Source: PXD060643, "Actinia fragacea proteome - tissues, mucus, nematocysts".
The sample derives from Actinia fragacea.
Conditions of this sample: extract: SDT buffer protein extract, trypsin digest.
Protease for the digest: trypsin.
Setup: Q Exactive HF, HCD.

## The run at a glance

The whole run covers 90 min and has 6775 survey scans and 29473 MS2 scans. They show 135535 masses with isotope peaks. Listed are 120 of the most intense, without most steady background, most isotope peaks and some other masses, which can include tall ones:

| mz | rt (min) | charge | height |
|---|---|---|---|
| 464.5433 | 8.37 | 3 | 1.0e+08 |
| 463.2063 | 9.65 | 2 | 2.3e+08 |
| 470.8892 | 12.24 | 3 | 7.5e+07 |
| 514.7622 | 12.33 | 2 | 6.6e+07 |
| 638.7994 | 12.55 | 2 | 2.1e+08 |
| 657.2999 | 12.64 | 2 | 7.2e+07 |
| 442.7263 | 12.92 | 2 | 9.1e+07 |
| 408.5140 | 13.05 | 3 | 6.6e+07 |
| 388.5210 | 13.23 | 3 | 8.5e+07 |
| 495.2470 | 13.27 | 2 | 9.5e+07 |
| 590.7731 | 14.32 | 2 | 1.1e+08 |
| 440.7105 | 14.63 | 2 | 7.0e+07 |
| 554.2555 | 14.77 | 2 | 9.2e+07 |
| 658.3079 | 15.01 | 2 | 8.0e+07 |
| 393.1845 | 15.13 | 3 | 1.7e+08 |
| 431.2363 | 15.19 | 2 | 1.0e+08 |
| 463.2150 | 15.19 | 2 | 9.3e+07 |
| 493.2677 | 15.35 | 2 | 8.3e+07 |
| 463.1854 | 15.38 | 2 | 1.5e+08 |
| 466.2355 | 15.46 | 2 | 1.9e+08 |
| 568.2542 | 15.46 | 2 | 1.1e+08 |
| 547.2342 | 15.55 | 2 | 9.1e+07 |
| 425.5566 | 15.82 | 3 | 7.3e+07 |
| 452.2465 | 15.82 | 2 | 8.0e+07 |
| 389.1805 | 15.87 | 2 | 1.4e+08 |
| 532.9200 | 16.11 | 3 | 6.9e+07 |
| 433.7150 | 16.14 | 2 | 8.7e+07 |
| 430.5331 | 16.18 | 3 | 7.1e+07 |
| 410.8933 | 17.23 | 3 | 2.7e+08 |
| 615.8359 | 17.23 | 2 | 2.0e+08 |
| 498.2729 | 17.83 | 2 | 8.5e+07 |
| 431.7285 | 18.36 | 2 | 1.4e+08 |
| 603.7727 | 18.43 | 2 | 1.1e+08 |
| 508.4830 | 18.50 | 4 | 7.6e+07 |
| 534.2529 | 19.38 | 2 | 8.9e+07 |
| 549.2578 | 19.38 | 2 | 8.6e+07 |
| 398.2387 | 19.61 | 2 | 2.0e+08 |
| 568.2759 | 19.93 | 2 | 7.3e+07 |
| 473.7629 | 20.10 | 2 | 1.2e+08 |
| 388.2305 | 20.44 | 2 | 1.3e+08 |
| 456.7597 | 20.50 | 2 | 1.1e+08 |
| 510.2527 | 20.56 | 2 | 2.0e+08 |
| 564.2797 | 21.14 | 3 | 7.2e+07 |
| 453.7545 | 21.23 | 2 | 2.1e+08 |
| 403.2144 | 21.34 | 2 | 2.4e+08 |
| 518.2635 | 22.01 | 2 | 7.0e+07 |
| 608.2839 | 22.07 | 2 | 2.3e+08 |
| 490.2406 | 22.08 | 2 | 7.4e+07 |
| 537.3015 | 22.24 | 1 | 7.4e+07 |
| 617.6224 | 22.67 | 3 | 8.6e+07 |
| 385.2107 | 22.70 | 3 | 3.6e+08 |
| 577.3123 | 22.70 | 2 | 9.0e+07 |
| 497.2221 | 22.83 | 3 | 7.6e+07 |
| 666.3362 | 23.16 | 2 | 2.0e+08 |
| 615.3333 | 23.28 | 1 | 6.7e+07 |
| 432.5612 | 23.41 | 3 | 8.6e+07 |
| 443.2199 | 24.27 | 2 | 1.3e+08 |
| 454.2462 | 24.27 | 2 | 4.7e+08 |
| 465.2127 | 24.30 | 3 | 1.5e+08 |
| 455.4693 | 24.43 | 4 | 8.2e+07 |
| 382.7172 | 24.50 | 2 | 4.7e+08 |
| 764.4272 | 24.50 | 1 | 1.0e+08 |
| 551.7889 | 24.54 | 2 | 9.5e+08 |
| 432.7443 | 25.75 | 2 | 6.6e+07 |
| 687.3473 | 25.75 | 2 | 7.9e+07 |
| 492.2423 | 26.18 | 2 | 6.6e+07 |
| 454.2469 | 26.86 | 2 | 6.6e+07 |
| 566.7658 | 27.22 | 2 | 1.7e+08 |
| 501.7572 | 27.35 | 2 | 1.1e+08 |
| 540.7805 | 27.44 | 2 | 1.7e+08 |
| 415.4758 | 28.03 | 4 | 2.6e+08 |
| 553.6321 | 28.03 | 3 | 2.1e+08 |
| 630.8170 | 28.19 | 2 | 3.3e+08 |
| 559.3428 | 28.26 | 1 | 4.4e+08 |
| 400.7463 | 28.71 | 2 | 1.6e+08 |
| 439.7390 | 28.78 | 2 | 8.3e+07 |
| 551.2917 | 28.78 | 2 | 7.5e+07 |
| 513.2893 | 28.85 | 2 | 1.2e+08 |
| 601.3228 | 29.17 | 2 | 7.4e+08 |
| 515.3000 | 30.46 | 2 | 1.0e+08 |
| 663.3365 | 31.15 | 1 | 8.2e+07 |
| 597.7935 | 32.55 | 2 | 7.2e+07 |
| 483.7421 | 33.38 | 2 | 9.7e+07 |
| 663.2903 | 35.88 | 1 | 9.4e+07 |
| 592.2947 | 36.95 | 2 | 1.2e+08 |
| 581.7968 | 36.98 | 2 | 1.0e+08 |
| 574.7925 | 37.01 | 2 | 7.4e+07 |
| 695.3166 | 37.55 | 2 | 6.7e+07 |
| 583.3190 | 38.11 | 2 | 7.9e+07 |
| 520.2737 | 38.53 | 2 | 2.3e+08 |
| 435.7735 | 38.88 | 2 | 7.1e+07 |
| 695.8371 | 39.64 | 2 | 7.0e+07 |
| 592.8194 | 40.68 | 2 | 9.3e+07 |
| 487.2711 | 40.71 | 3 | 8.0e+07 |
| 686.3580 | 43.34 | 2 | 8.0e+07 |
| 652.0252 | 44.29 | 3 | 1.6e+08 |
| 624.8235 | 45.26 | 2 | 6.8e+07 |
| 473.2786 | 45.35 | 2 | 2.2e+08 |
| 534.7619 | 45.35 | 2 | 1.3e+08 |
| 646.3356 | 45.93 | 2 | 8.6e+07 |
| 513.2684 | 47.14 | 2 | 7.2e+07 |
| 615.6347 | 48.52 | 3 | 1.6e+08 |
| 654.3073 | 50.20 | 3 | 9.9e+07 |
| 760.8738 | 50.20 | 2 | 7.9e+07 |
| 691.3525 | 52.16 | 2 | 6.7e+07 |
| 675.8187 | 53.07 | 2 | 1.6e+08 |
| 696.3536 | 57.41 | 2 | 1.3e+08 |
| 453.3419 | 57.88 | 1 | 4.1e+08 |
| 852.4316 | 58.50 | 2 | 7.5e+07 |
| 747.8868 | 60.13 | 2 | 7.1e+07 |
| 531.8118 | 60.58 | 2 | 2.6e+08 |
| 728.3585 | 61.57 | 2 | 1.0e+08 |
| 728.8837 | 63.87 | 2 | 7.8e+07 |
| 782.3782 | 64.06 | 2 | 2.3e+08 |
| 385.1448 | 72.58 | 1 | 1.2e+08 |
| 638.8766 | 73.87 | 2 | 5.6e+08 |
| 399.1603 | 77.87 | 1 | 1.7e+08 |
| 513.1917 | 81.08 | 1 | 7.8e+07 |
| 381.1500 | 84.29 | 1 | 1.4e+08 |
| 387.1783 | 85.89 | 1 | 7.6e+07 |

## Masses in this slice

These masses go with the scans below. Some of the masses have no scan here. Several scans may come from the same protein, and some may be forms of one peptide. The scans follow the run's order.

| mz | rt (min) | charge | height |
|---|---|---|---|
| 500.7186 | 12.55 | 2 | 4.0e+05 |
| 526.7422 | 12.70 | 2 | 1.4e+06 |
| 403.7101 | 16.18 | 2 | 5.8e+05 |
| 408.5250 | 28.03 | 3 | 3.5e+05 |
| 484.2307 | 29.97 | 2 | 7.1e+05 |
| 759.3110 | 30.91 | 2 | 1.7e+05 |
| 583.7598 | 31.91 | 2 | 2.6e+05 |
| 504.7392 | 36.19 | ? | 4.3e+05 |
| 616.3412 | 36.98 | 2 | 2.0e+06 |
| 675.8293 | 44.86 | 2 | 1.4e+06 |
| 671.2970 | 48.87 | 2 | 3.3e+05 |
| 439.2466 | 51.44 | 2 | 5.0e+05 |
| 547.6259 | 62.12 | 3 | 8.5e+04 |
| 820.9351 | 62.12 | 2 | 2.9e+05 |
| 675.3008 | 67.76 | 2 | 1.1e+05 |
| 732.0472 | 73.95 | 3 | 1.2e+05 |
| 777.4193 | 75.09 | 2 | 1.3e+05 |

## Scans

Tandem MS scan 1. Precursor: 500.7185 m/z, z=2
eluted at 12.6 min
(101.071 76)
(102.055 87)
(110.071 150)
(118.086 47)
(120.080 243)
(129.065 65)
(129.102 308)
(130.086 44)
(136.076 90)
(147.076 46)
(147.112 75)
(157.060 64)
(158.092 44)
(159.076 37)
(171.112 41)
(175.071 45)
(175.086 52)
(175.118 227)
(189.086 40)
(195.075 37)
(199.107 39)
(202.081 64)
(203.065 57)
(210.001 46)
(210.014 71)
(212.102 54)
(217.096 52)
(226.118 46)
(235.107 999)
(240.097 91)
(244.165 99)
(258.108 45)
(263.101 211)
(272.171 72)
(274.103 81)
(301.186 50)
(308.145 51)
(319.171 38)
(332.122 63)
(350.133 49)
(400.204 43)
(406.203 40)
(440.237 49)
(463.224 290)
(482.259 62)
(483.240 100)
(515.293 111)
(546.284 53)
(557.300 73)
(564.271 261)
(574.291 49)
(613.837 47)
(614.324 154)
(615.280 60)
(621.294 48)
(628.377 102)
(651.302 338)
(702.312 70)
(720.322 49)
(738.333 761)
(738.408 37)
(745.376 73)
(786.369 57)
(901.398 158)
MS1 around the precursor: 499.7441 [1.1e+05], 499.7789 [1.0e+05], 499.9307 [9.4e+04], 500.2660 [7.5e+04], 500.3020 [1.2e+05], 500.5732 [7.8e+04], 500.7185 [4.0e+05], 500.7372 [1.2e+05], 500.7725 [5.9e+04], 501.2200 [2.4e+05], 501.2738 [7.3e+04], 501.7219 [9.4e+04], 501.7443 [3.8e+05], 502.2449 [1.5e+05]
Best candidate: DFSSTGSSGR
Confidence in the match: almost certain, 99%
Other contenders: n/a
Fragment annotation: {"Imm-F": 120.08, "int SS-CO": 147.08, "int SS-H2O": 157.06, "y1-NH3": 158.09, "int TG": 159.08, "int SS": 175.07, "y1": 175.12, "int ST": 189.09, "a2": 235.11, "b2": 263.10, "y3": 319.17, "b3-H2O": 332.12, "b3": 350.13, "y4": 406.20, "y5": 463.22, "y6": 564.27, "y7": 651.30, "y8-H2O": 720.32, "y8": 738.33}

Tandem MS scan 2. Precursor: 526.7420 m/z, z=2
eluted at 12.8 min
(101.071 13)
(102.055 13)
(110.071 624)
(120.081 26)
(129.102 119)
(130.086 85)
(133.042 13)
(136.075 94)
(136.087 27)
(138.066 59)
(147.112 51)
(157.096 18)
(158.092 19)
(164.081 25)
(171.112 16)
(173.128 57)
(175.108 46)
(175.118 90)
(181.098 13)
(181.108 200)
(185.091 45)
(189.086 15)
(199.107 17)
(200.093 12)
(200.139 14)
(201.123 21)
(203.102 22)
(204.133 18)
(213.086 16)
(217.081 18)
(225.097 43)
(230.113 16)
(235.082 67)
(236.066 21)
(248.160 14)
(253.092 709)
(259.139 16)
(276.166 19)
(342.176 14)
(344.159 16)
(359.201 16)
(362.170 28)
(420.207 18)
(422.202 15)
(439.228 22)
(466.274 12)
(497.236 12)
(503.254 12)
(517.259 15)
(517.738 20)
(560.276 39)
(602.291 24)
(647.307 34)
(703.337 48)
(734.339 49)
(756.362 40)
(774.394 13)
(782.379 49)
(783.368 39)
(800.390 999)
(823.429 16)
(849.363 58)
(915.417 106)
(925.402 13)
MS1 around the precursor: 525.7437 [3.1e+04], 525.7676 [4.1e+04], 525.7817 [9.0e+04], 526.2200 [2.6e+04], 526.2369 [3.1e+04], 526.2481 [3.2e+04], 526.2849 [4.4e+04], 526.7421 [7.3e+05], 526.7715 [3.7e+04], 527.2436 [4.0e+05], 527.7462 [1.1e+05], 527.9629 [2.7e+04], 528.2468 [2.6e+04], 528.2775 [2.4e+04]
Best candidate: HDPTYYTR
Confidence in the match: almost certain, 99%
Other contenders: n/a
Fragment annotation: {"Imm-H": 110.07, "Imm-Y": 136.08, "y1-NH3": 158.09, "int PT-CO": 171.11, "y1": 175.12, "int PT-H2O": 181.10, "int DP-CO": 185.09, "int PT": 199.11, "int DP": 213.09, "a2": 225.10, "b2-H2O": 235.08, "b2": 253.09, "y2-NH3": 259.14, "y2": 276.17, "int PTY-H2O": 344.16, "int PTY": 362.17, "y3-NH3": 422.20, "y3": 439.23, "prec-H2O 2+": 517.74, "y4": 602.29, "y5": 703.34, "y6-H2O": 782.38, "y6-NH3": 783.37, "y6": 800.39, "y7": 915.42}

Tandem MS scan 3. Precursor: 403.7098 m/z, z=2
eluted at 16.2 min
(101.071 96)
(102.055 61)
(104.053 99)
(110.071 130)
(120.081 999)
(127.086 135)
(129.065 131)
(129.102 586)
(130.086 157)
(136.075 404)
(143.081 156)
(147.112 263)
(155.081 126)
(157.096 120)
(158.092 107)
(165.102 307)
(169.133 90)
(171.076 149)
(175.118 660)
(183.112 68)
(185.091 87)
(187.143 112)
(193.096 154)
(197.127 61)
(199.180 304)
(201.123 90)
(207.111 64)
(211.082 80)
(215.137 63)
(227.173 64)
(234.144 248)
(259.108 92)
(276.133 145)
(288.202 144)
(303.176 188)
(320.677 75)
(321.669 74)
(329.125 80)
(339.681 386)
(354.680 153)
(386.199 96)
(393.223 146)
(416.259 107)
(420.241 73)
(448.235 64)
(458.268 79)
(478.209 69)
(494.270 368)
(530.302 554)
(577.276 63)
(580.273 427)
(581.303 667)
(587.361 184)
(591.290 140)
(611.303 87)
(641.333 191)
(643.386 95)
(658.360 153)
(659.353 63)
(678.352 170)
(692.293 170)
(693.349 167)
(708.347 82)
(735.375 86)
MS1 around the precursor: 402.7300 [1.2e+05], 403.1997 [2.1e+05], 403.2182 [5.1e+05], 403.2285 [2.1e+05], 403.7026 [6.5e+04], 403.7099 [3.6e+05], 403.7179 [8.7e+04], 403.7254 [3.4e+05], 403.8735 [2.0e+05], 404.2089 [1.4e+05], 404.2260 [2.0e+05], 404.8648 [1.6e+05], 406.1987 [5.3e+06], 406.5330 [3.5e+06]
Best candidate: AGPSTAFR
Confidence in the match: almost certain, 99%
Other contenders: n/a
Fragment annotation: {"a2": 101.07, "Imm-F": 120.08, "b2": 129.07, "y1-NH3": 158.09, "y1": 175.12, "y6 2+": 339.68, "y3": 393.22, "y4": 494.27, "y5": 581.30, "y6": 678.35, "y7": 735.38}

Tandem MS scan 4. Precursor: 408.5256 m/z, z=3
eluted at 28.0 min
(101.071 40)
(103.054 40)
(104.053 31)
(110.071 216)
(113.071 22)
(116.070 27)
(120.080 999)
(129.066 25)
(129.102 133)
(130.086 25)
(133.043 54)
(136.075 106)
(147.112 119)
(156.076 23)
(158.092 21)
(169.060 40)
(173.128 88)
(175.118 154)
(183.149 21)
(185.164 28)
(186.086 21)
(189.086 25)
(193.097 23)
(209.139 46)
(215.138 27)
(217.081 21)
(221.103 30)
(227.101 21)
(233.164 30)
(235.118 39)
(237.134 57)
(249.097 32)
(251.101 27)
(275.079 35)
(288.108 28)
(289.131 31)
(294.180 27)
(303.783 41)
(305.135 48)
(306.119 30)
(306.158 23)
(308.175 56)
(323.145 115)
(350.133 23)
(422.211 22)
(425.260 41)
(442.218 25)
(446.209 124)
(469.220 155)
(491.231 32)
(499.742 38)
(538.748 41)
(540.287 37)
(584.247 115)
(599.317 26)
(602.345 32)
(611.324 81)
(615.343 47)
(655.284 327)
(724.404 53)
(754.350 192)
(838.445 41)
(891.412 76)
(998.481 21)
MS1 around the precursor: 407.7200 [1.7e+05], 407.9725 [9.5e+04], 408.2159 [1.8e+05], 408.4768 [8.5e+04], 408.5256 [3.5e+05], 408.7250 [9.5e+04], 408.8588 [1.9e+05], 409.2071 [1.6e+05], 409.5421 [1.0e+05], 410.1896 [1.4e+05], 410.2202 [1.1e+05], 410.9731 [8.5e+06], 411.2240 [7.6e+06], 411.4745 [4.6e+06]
Best candidate: FGQHVADYMR
Confidence in the match: almost certain, 99%
Other contenders: n/a
Fragment annotation: {"Imm-Q": 101.07, "Imm-M": 104.05, "Imm-H": 110.07, "Imm-F": 120.08, "Imm-Y": 136.08, "y1-NH3": 158.09, "y1": 175.12, "int GQ": 186.09, "int HV-CO": 209.14, "int HV": 237.13, "y2-NH3": 289.13, "y2": 306.16, "int GQH": 323.15, "int ADY": 350.13, "int GQHV": 422.21, "y7 2+": 446.21, "y3": 469.22, "y9 2+": 538.75, "y4": 584.25, "y5": 655.28, "y6": 754.35, "y7": 891.41}

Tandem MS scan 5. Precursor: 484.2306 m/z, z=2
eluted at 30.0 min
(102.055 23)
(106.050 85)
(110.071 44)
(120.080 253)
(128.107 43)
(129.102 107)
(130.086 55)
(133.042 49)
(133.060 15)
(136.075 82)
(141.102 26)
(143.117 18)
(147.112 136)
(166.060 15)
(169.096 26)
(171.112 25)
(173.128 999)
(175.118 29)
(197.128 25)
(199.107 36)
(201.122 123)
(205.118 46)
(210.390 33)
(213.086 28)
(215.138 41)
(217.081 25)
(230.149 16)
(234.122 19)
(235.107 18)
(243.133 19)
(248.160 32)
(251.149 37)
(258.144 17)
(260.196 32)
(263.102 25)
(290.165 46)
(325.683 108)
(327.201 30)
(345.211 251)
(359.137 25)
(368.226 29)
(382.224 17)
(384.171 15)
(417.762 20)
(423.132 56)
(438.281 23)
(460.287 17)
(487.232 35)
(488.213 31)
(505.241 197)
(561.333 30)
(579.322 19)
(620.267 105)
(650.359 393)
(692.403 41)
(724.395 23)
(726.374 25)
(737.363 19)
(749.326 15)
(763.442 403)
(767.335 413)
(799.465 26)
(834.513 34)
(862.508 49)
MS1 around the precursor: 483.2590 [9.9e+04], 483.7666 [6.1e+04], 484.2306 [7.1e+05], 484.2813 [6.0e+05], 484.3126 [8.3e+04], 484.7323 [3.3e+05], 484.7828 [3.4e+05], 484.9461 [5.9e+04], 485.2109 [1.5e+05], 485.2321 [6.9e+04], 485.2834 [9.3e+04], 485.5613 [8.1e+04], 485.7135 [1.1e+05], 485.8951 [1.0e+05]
Best candidate: SIFDC[Carbamidomethyl]PTK
Confidence in the match: almost certain, 99%
Other contenders: n/a
Fragment annotation: {"Imm-F": 120.08, "y1-H2O": 129.10, "y1-NH3": 130.09, "Imm-C(cam)": 133.04, "y1": 147.11, "int PT-CO": 171.11, "a2": 173.13, "int PT": 199.11, "b2": 201.12, "y2-H2O": 230.15, "int FD-CO": 235.11, "y2": 248.16, "int FD": 263.10, "y3-H2O": 327.20, "y3": 345.21, "int C[Carbamidomethyl]PT": 359.14, "y6 2+": 384.17, "int FDC[Carbamidomethyl]": 423.13, "y4-H2O": 487.23, "y4-NH3": 488.21, "y4": 505.24, "y5": 620.27, "y6-H2O": 749.33, "y6": 767.34}

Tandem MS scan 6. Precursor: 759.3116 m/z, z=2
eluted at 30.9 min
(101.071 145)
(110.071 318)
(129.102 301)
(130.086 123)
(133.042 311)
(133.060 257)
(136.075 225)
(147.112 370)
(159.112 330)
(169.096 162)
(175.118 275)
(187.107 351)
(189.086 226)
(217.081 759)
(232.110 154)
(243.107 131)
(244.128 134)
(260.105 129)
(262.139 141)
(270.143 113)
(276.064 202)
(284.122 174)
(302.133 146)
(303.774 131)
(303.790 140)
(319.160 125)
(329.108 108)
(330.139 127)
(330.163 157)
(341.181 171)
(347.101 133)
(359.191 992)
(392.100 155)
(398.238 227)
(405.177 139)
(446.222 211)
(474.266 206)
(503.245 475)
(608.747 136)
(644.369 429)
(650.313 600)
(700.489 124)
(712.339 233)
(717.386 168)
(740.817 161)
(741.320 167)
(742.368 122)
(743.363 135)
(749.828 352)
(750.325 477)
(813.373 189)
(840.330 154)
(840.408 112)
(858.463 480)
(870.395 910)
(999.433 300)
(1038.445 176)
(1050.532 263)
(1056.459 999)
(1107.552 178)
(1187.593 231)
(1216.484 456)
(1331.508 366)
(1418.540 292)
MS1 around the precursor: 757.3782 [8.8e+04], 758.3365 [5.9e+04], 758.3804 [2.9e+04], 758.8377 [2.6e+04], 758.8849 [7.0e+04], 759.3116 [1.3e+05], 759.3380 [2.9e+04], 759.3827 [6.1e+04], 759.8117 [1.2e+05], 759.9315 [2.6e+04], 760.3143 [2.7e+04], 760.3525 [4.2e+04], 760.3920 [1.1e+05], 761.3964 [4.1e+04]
Best candidate: VSDC[Carbamidomethyl]GEGYFGSPDK
Confidence in the match: almost certain, 99%
Other contenders: n/a
Fragment annotation: {"y1-H2O": 129.10, "y1-NH3": 130.09, "Imm-C(cam)": 133.04, "Imm-Y": 136.08, "y1": 147.11, "a2": 159.11, "b2-H2O": 169.10, "b2": 187.11, "y2-H2O": 244.13, "y2": 262.14, "int DC[Carbamidomethyl]": 276.06, "b3-H2O": 284.12, "b3": 302.13, "y3-H2O": 341.18, "int C[Carbamidomethyl]GE": 347.10, "y3": 359.19, "y4": 446.22, "y5": 503.25, "y11 2+": 608.75, "y6": 650.31, "y7": 813.37, "y8": 870.40, "y9": 999.43, "y10-H2O": 1038.45, "y10": 1056.46, "y11": 1216.48, "y12": 1331.51, "y13": 1418.54}

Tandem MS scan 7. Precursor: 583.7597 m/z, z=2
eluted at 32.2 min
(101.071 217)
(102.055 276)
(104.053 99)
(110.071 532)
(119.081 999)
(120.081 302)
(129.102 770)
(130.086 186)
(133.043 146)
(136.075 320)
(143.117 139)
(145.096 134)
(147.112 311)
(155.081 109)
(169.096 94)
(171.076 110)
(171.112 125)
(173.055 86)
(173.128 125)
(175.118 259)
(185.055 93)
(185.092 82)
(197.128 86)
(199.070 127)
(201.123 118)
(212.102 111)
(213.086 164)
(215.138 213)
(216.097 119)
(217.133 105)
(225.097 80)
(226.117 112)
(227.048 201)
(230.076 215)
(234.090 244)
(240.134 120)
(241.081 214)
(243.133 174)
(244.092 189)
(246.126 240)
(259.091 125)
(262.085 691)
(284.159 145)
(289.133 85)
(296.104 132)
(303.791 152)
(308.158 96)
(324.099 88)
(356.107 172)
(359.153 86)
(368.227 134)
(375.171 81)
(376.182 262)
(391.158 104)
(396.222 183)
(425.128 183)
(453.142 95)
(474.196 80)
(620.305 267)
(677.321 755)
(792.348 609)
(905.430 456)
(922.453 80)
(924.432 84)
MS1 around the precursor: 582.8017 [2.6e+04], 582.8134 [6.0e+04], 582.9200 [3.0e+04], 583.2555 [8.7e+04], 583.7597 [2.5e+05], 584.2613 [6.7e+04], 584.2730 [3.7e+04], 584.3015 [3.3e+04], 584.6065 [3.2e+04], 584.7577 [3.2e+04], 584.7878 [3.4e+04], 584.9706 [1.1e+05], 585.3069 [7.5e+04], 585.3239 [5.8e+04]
Best candidate: TC[Carbamidomethyl]LDGPFNDK
Confidence in the match: almost certain, 99%
Other contenders: n/a
Fragment annotation: {"Imm-F": 120.08, "y1-H2O": 129.10, "y1-NH3": 130.09, "Imm-C(cam)": 133.04, "y1": 147.11, "a2": 234.09, "b2": 262.09, "y3-NH3": 359.15, "b3": 375.17, "y3": 376.18, "int PFND": 474.20, "y5": 620.31, "y6": 677.32, "y7": 792.35, "y8": 905.43}

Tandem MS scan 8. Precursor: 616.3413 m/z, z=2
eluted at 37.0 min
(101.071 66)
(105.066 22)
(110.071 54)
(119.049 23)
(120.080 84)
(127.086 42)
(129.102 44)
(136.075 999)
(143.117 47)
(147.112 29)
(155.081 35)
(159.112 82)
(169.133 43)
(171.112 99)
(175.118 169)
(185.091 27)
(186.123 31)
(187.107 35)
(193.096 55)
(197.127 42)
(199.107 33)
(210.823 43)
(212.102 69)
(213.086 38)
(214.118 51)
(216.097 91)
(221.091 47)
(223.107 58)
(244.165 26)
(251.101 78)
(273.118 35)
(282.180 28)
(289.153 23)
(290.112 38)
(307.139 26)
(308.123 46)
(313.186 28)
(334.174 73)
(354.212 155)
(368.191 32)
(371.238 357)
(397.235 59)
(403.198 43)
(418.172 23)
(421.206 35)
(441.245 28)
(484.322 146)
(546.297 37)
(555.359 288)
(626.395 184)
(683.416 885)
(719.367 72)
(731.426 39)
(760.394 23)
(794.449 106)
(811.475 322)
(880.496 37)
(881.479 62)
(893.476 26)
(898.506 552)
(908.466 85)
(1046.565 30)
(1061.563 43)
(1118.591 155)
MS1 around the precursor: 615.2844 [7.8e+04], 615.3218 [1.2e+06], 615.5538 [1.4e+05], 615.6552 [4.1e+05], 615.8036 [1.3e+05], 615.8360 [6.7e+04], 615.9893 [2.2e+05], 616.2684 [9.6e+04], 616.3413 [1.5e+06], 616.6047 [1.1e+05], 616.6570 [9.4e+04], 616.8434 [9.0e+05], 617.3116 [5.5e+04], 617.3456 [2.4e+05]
Best candidate: LGYSQGAALPVR
Confidence in the match: almost certain, 99%
Other contenders: n/a
Fragment annotation: {"Imm-Q": 101.07, "Imm-Y": 136.08, "a2": 143.12, "int PV-CO": 169.13, "b2": 171.11, "y1": 175.12, "int GY-CO": 193.10, "int PV": 197.13, "int SQ": 216.10, "int GY": 221.09, "int YS-CO": 223.11, "int YS": 251.10, "int SQG": 273.12, "int ALP": 282.18, "int GYS-H2O": 290.11, "int GYS": 308.12, "int GAAL": 313.19, "b3": 334.17, "y3-NH3": 354.21, "y3": 371.24, "b4-H2O": 403.20, "b4": 421.21, "y9-NH3 2+": 441.25, "y4": 484.32, "y5": 555.36, "y6": 626.40, "y7": 683.42, "y8-NH3": 794.45, "y8": 811.48, "y9-H2O": 880.50, "y9-NH3": 881.48, "y9": 898.51, "y10": 1061.56, "y11": 1118.59}

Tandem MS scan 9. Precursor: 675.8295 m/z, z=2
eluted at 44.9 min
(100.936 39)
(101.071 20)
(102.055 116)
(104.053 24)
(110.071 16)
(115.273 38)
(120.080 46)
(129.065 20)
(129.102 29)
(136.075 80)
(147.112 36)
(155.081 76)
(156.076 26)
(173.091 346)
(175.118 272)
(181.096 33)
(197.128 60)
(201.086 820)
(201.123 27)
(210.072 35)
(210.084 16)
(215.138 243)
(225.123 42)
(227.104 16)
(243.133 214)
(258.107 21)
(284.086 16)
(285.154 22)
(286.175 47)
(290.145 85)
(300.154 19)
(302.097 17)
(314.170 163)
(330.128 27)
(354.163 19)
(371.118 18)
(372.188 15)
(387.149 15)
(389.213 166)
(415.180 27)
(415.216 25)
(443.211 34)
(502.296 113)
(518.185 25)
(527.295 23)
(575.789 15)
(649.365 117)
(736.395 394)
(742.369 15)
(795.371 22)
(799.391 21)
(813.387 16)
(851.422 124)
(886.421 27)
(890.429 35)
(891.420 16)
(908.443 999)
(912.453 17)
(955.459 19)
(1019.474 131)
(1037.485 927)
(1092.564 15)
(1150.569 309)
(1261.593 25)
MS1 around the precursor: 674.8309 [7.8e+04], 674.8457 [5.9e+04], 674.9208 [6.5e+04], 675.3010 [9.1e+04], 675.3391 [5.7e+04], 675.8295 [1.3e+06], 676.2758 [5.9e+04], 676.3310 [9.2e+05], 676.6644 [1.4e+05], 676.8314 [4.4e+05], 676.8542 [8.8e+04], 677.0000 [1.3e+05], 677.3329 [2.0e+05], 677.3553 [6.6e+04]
Best candidate: AEIEGDSFIVDR
Confidence in the match: almost certain, 99%
Other contenders: n/a
Fragment annotation: {"Imm-E": 102.06, "Imm-F": 120.08, "a2": 173.09, "y1": 175.12, "b2": 201.09, "int EI-CO": 215.14, "int EI-H2O": 225.12, "int EI": 243.13, "int EGD-H2O": 284.09, "a3": 286.18, "y2": 290.15, "int IEG": 300.15, "int EGD": 302.10, "b3": 314.17, "y3-NH3": 372.19, "y3": 389.21, "int IEGD": 415.18, "a4": 415.22, "b4": 443.21, "y4": 502.30, "y10 2+": 575.79, "y5": 649.37, "y6": 736.40, "y7": 851.42, "y8-H2O": 890.43, "y8-NH3": 891.42, "y8": 908.44, "y9-H2O": 1019.47, "y9": 1037.49, "y10": 1150.57, "y11-H2O": 1261.59}

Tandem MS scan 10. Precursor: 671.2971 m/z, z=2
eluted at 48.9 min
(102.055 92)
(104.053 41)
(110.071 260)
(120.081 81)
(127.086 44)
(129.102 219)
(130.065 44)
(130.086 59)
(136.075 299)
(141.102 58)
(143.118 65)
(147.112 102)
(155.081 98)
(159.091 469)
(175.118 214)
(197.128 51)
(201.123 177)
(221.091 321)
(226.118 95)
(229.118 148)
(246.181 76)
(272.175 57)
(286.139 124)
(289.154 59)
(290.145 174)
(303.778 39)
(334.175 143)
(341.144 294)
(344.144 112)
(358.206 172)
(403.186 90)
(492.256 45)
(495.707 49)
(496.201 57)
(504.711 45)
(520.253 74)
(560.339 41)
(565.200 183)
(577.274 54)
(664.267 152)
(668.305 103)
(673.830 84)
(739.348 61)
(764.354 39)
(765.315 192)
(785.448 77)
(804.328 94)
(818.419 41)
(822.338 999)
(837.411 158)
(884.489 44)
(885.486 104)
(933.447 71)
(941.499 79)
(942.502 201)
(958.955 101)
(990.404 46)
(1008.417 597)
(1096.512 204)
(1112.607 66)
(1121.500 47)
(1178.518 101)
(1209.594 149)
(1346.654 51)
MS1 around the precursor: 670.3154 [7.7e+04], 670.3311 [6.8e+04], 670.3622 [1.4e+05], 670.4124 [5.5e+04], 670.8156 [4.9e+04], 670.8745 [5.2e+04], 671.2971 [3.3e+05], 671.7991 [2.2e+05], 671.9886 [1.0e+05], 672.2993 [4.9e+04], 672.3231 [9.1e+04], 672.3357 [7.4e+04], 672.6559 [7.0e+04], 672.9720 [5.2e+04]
Best candidate: YGLWGTVC[Carbamidomethyl]DDR
Confidence in the match: almost certain, 98%
Other contenders: n/a
Fragment annotation: {"Imm-Y": 136.08, "Imm-W": 159.09, "y1": 175.12, "int TV": 201.12, "b2": 221.09, "y2": 290.15, "b3": 334.18, "a4": 492.26, "y8-H2O 2+": 495.71, "y8-NH3 2+": 496.20, "y8 2+": 504.71, "b4": 520.25, "y4": 565.20, "b5": 577.27, "y5": 664.27, "y6": 765.32, "y7-H2O": 804.33, "y7": 822.34, "y8-H2O": 990.40, "y8": 1008.42, "y9": 1121.50, "y10": 1178.52}

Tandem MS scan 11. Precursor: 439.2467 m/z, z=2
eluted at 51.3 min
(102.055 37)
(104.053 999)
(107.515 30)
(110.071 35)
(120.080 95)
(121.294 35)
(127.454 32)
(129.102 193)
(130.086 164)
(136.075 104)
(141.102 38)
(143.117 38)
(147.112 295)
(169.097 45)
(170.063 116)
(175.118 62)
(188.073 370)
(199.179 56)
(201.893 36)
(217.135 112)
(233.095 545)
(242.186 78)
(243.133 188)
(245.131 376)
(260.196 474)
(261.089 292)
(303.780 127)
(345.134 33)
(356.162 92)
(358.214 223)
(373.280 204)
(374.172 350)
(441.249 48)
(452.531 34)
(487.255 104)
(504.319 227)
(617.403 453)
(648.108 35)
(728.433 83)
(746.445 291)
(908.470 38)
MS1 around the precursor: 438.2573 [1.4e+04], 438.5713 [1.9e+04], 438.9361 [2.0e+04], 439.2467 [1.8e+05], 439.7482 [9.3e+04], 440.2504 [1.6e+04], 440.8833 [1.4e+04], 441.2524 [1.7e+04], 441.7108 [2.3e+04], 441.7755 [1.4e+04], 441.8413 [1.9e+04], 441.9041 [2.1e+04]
Best candidate: MELMILK
Confidence in the match: almost certain, 99%
Other contenders: n/a
Fragment annotation: {"Imm-E": 102.06, "Imm-M": 104.05, "y1-H2O": 129.10, "y1-NH3": 130.09, "y1": 147.11, "int LM-CO": 217.14, "a2": 233.10, "y2-H2O": 242.19, "int EL": 243.13, "int LM": 245.13, "y2": 260.20, "b2": 261.09, "b3-H2O": 356.16, "int LMI": 358.21, "y3": 373.28, "b3": 374.17, "int ELMI": 487.26, "y4": 504.32, "y5": 617.40, "y6-H2O": 728.43, "y6": 746.45}

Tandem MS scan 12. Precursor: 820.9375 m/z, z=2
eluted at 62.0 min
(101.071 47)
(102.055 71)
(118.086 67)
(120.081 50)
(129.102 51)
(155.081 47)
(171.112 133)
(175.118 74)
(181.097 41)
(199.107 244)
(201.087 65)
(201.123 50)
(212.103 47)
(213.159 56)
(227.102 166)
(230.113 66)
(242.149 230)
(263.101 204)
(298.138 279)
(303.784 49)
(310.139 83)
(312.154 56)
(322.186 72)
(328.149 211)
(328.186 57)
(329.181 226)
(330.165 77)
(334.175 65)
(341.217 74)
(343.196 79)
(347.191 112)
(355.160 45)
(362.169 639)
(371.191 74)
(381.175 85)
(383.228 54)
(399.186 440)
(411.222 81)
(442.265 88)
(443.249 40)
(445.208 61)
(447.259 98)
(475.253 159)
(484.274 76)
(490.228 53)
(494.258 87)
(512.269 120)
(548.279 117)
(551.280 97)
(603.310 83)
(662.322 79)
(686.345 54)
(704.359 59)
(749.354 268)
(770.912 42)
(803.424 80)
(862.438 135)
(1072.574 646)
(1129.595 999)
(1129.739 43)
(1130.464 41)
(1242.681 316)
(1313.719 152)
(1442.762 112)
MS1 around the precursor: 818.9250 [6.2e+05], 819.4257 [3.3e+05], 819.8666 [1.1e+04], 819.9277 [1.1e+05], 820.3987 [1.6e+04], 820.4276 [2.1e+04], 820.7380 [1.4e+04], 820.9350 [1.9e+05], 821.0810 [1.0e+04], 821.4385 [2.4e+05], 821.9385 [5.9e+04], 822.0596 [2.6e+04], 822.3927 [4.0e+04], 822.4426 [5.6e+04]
Best candidate: TPEALGPLLSNPEFR
Confidence in the match: almost certain, 99%
Other contenders: n/a
Fragment annotation: {"Imm-E": 102.06, "Imm-F": 120.08, "int GP": 155.08, "a2": 171.11, "y1": 175.12, "b2-H2O": 181.10, "b2": 199.11, "int EA": 201.09, "int LS": 201.12, "int NP": 212.10, "int PE": 227.10, "int ALG": 242.15, "int PEA": 298.14, "b3-H2O": 310.14, "y2": 322.19, "b3": 328.15, "a4": 371.19, "b4-H2O": 381.18, "b4": 399.19, "int PEAL": 411.22, "a5": 484.27, "b5-H2O": 494.26, "b5": 512.27, "y4": 548.28, "b6-H2O": 551.28, "y5": 662.32, "y6": 749.35, "y7": 862.44, "y9": 1072.57, "y10": 1129.60, "y11": 1242.68, "y12": 1313.72, "y13": 1442.76}

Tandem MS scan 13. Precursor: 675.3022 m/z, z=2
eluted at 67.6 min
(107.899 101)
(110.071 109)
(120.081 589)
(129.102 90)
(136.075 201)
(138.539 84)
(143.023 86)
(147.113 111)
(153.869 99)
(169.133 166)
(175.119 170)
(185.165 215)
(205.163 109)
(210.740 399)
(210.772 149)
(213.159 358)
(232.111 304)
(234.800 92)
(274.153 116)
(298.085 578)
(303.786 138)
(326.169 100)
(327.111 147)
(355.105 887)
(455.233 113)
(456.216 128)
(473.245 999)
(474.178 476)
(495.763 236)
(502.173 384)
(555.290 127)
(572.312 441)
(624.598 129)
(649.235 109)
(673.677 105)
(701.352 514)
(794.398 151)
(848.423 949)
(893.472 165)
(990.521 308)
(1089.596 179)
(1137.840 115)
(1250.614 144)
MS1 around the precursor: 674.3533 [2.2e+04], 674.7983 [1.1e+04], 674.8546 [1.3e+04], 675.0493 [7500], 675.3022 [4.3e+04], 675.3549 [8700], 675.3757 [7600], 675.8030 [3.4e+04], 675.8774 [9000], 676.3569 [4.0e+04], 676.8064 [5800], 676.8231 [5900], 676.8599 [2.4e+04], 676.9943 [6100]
Best candidate: C[Pyro-carbamidomethyl]GPGFFEVPNSR
Confidence in the match: more likely than not, 70%
Other contenders: n/a
Fragment annotation: {"Imm-F": 120.08, "y1": 175.12, "b3": 298.09, "int EVP": 326.17, "a4": 327.11, "b4": 355.11, "y4-H2O": 455.23, "y4-NH3": 456.22, "y4": 473.25, "a5": 474.18, "b5": 502.17, "y5-NH3": 555.29, "y5": 572.31, "b6": 649.24, "y6": 701.35, "y7": 848.42}

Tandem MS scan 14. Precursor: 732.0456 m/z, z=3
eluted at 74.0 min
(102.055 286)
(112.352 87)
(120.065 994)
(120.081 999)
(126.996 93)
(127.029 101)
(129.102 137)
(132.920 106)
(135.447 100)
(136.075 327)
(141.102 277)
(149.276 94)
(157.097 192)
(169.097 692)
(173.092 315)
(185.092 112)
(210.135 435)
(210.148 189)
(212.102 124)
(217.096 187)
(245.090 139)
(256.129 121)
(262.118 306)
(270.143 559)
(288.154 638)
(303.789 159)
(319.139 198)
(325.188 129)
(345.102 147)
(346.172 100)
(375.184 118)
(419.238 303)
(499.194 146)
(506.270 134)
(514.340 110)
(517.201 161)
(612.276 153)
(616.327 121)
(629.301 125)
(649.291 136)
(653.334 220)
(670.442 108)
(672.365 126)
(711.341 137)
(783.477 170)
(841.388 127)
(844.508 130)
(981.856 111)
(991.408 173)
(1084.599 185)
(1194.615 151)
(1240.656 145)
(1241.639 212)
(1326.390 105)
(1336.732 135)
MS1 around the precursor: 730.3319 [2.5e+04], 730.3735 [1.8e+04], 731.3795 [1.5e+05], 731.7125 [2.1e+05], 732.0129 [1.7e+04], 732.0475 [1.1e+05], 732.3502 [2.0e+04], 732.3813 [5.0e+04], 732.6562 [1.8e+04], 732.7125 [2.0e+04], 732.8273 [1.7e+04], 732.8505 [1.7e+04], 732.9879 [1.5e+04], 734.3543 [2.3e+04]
Best candidate: no confident match

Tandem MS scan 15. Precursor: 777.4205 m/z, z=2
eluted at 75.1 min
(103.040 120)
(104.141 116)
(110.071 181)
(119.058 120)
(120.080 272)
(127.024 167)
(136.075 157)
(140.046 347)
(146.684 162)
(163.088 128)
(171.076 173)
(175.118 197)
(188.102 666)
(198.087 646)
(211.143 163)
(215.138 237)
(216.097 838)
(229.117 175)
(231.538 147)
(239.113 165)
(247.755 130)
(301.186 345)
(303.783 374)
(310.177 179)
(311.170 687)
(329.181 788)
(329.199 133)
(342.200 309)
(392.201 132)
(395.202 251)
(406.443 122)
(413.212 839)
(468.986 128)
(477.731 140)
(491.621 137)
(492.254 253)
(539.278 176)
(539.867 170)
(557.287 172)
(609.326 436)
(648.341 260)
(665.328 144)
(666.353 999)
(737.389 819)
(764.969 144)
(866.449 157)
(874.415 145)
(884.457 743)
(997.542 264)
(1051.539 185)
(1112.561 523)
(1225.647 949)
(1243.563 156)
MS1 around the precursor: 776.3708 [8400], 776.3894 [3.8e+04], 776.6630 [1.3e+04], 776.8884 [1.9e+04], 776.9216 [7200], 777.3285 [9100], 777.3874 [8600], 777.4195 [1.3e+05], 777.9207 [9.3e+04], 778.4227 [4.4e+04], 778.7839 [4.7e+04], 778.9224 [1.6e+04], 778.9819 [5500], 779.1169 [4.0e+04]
Best candidate: NTILDLFAGPVHTGV
Confidence in the match: almost certain, 99%
Other contenders: n/a
Fragment annotation: {"Imm-H": 110.07, "Imm-F": 120.08, "a2": 188.10, "b2-H2O": 198.09, "int TI": 215.14, "b2": 216.10, "int LD": 229.12, "int HT": 239.11, "a3": 301.19, "b3-H2O": 311.17, "b3": 329.18, "int ILD": 342.20, "y4-H2O": 395.20, "y4": 413.21, "int PVHTG": 492.25, "b5-H2O": 539.28, "b5": 557.29, "y6": 609.33, "y7-H2O": 648.34, "y7": 666.35, "y8": 737.39, "y9-H2O": 866.45, "y9": 884.46, "y10": 997.54, "y11": 1112.56, "y12": 1225.65}

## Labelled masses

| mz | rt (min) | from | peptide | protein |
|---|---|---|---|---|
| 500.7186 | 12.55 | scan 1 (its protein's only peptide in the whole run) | DFSSTGSSGR | Uncharacterized protein LOC116295117 isoform X1 (A0A6P8I1F0) (rests on one peptide) |
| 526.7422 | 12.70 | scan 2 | HDPTYYTR | coproporphyrinogen oxidase (A0A6P8HGW6) |
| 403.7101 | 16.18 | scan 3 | AGPSTAFR | Deleted in malignant brain tumors 1 protein-like (A0A6P8IDD0) |
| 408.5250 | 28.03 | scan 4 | FGQHVADYMR | Large ribosomal subunit protein uL18 (A0A6P8IBE7) |
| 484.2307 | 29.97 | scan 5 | SIFDC[Carbamidomethyl]PTK | Deleted in malignant brain tumors 1 protein-like (A0A6P8IDD0) |
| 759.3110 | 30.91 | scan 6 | VSDC[Carbamidomethyl]GEGYFGSPDK | Deleted in malignant brain tumors 1 protein-like (A0A6P8IDD0) |
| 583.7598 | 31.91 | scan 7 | TC[Carbamidomethyl]LDGPFNDK | Deleted in malignant brain tumors 1 protein-like (A0A6P8IDD0) |
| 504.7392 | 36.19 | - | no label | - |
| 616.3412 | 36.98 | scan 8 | LGYSQGAALPVR | Deleted in malignant brain tumors 1 protein-like isoform X1 (A0A6P8IAJ2) |
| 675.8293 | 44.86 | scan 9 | AEIEGDSFIVDR | coproporphyrinogen oxidase (A0A6P8HGW6) |
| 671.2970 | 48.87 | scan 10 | YGLWGTVC[Carbamidomethyl]DDR | Deleted in malignant brain tumors 1 protein-like isoform X1 (A0A6P8IAJ2) |
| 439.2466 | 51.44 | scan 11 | MELMILK | coproporphyrinogen oxidase (A0A6P8HGW6) |
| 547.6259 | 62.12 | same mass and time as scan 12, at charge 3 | TPEALGPLLSNPEFR | Proteasomal ubiquitin receptor ADRM1-A-like isoform X1 (A0A6P8HFS6) |
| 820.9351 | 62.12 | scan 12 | TPEALGPLLSNPEFR | Proteasomal ubiquitin receptor ADRM1-A-like isoform X1 (A0A6P8HFS6) |
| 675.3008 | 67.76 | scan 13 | C[Pyro-carbamidomethyl]GPGFFEVPNSR (uncertain) | Deleted in malignant brain tumors 1 protein-like (A0A6P8IDD0), if the peptide is right |
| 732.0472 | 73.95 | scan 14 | no label | - |
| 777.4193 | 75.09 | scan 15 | NTILDLFAGPVHTGV | Uricase (A0A6P8I6M1) |

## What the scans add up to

- Scans 2, 9 and 11: 3 peptides of coproporphyrinogen oxidase (LOC116291989, A0A6P8HGW6, Actinia tenebrosa). These scans cover residues 72-78, 88-99 and 224-231 of its 371 residues.
- Scans 3, 5, 6 and 7: 4 peptides of Deleted in malignant brain tumors 1 protein-like (LOC116299620, A0A6P8IDD0, Actinia tenebrosa). These scans cover residues 90-99, 291-304, 430-437 and 1910-1917 of its 1963 residues. Scan 13 may belong here too.
- Scans 8 and 10: 2 peptides of Deleted in malignant brain tumors 1 protein-like isoform X1 (LOC116300431, A0A6P8IAJ2, Actinia tenebrosa). These scans cover residues 392-403 and 588-598 of its 1194 residues.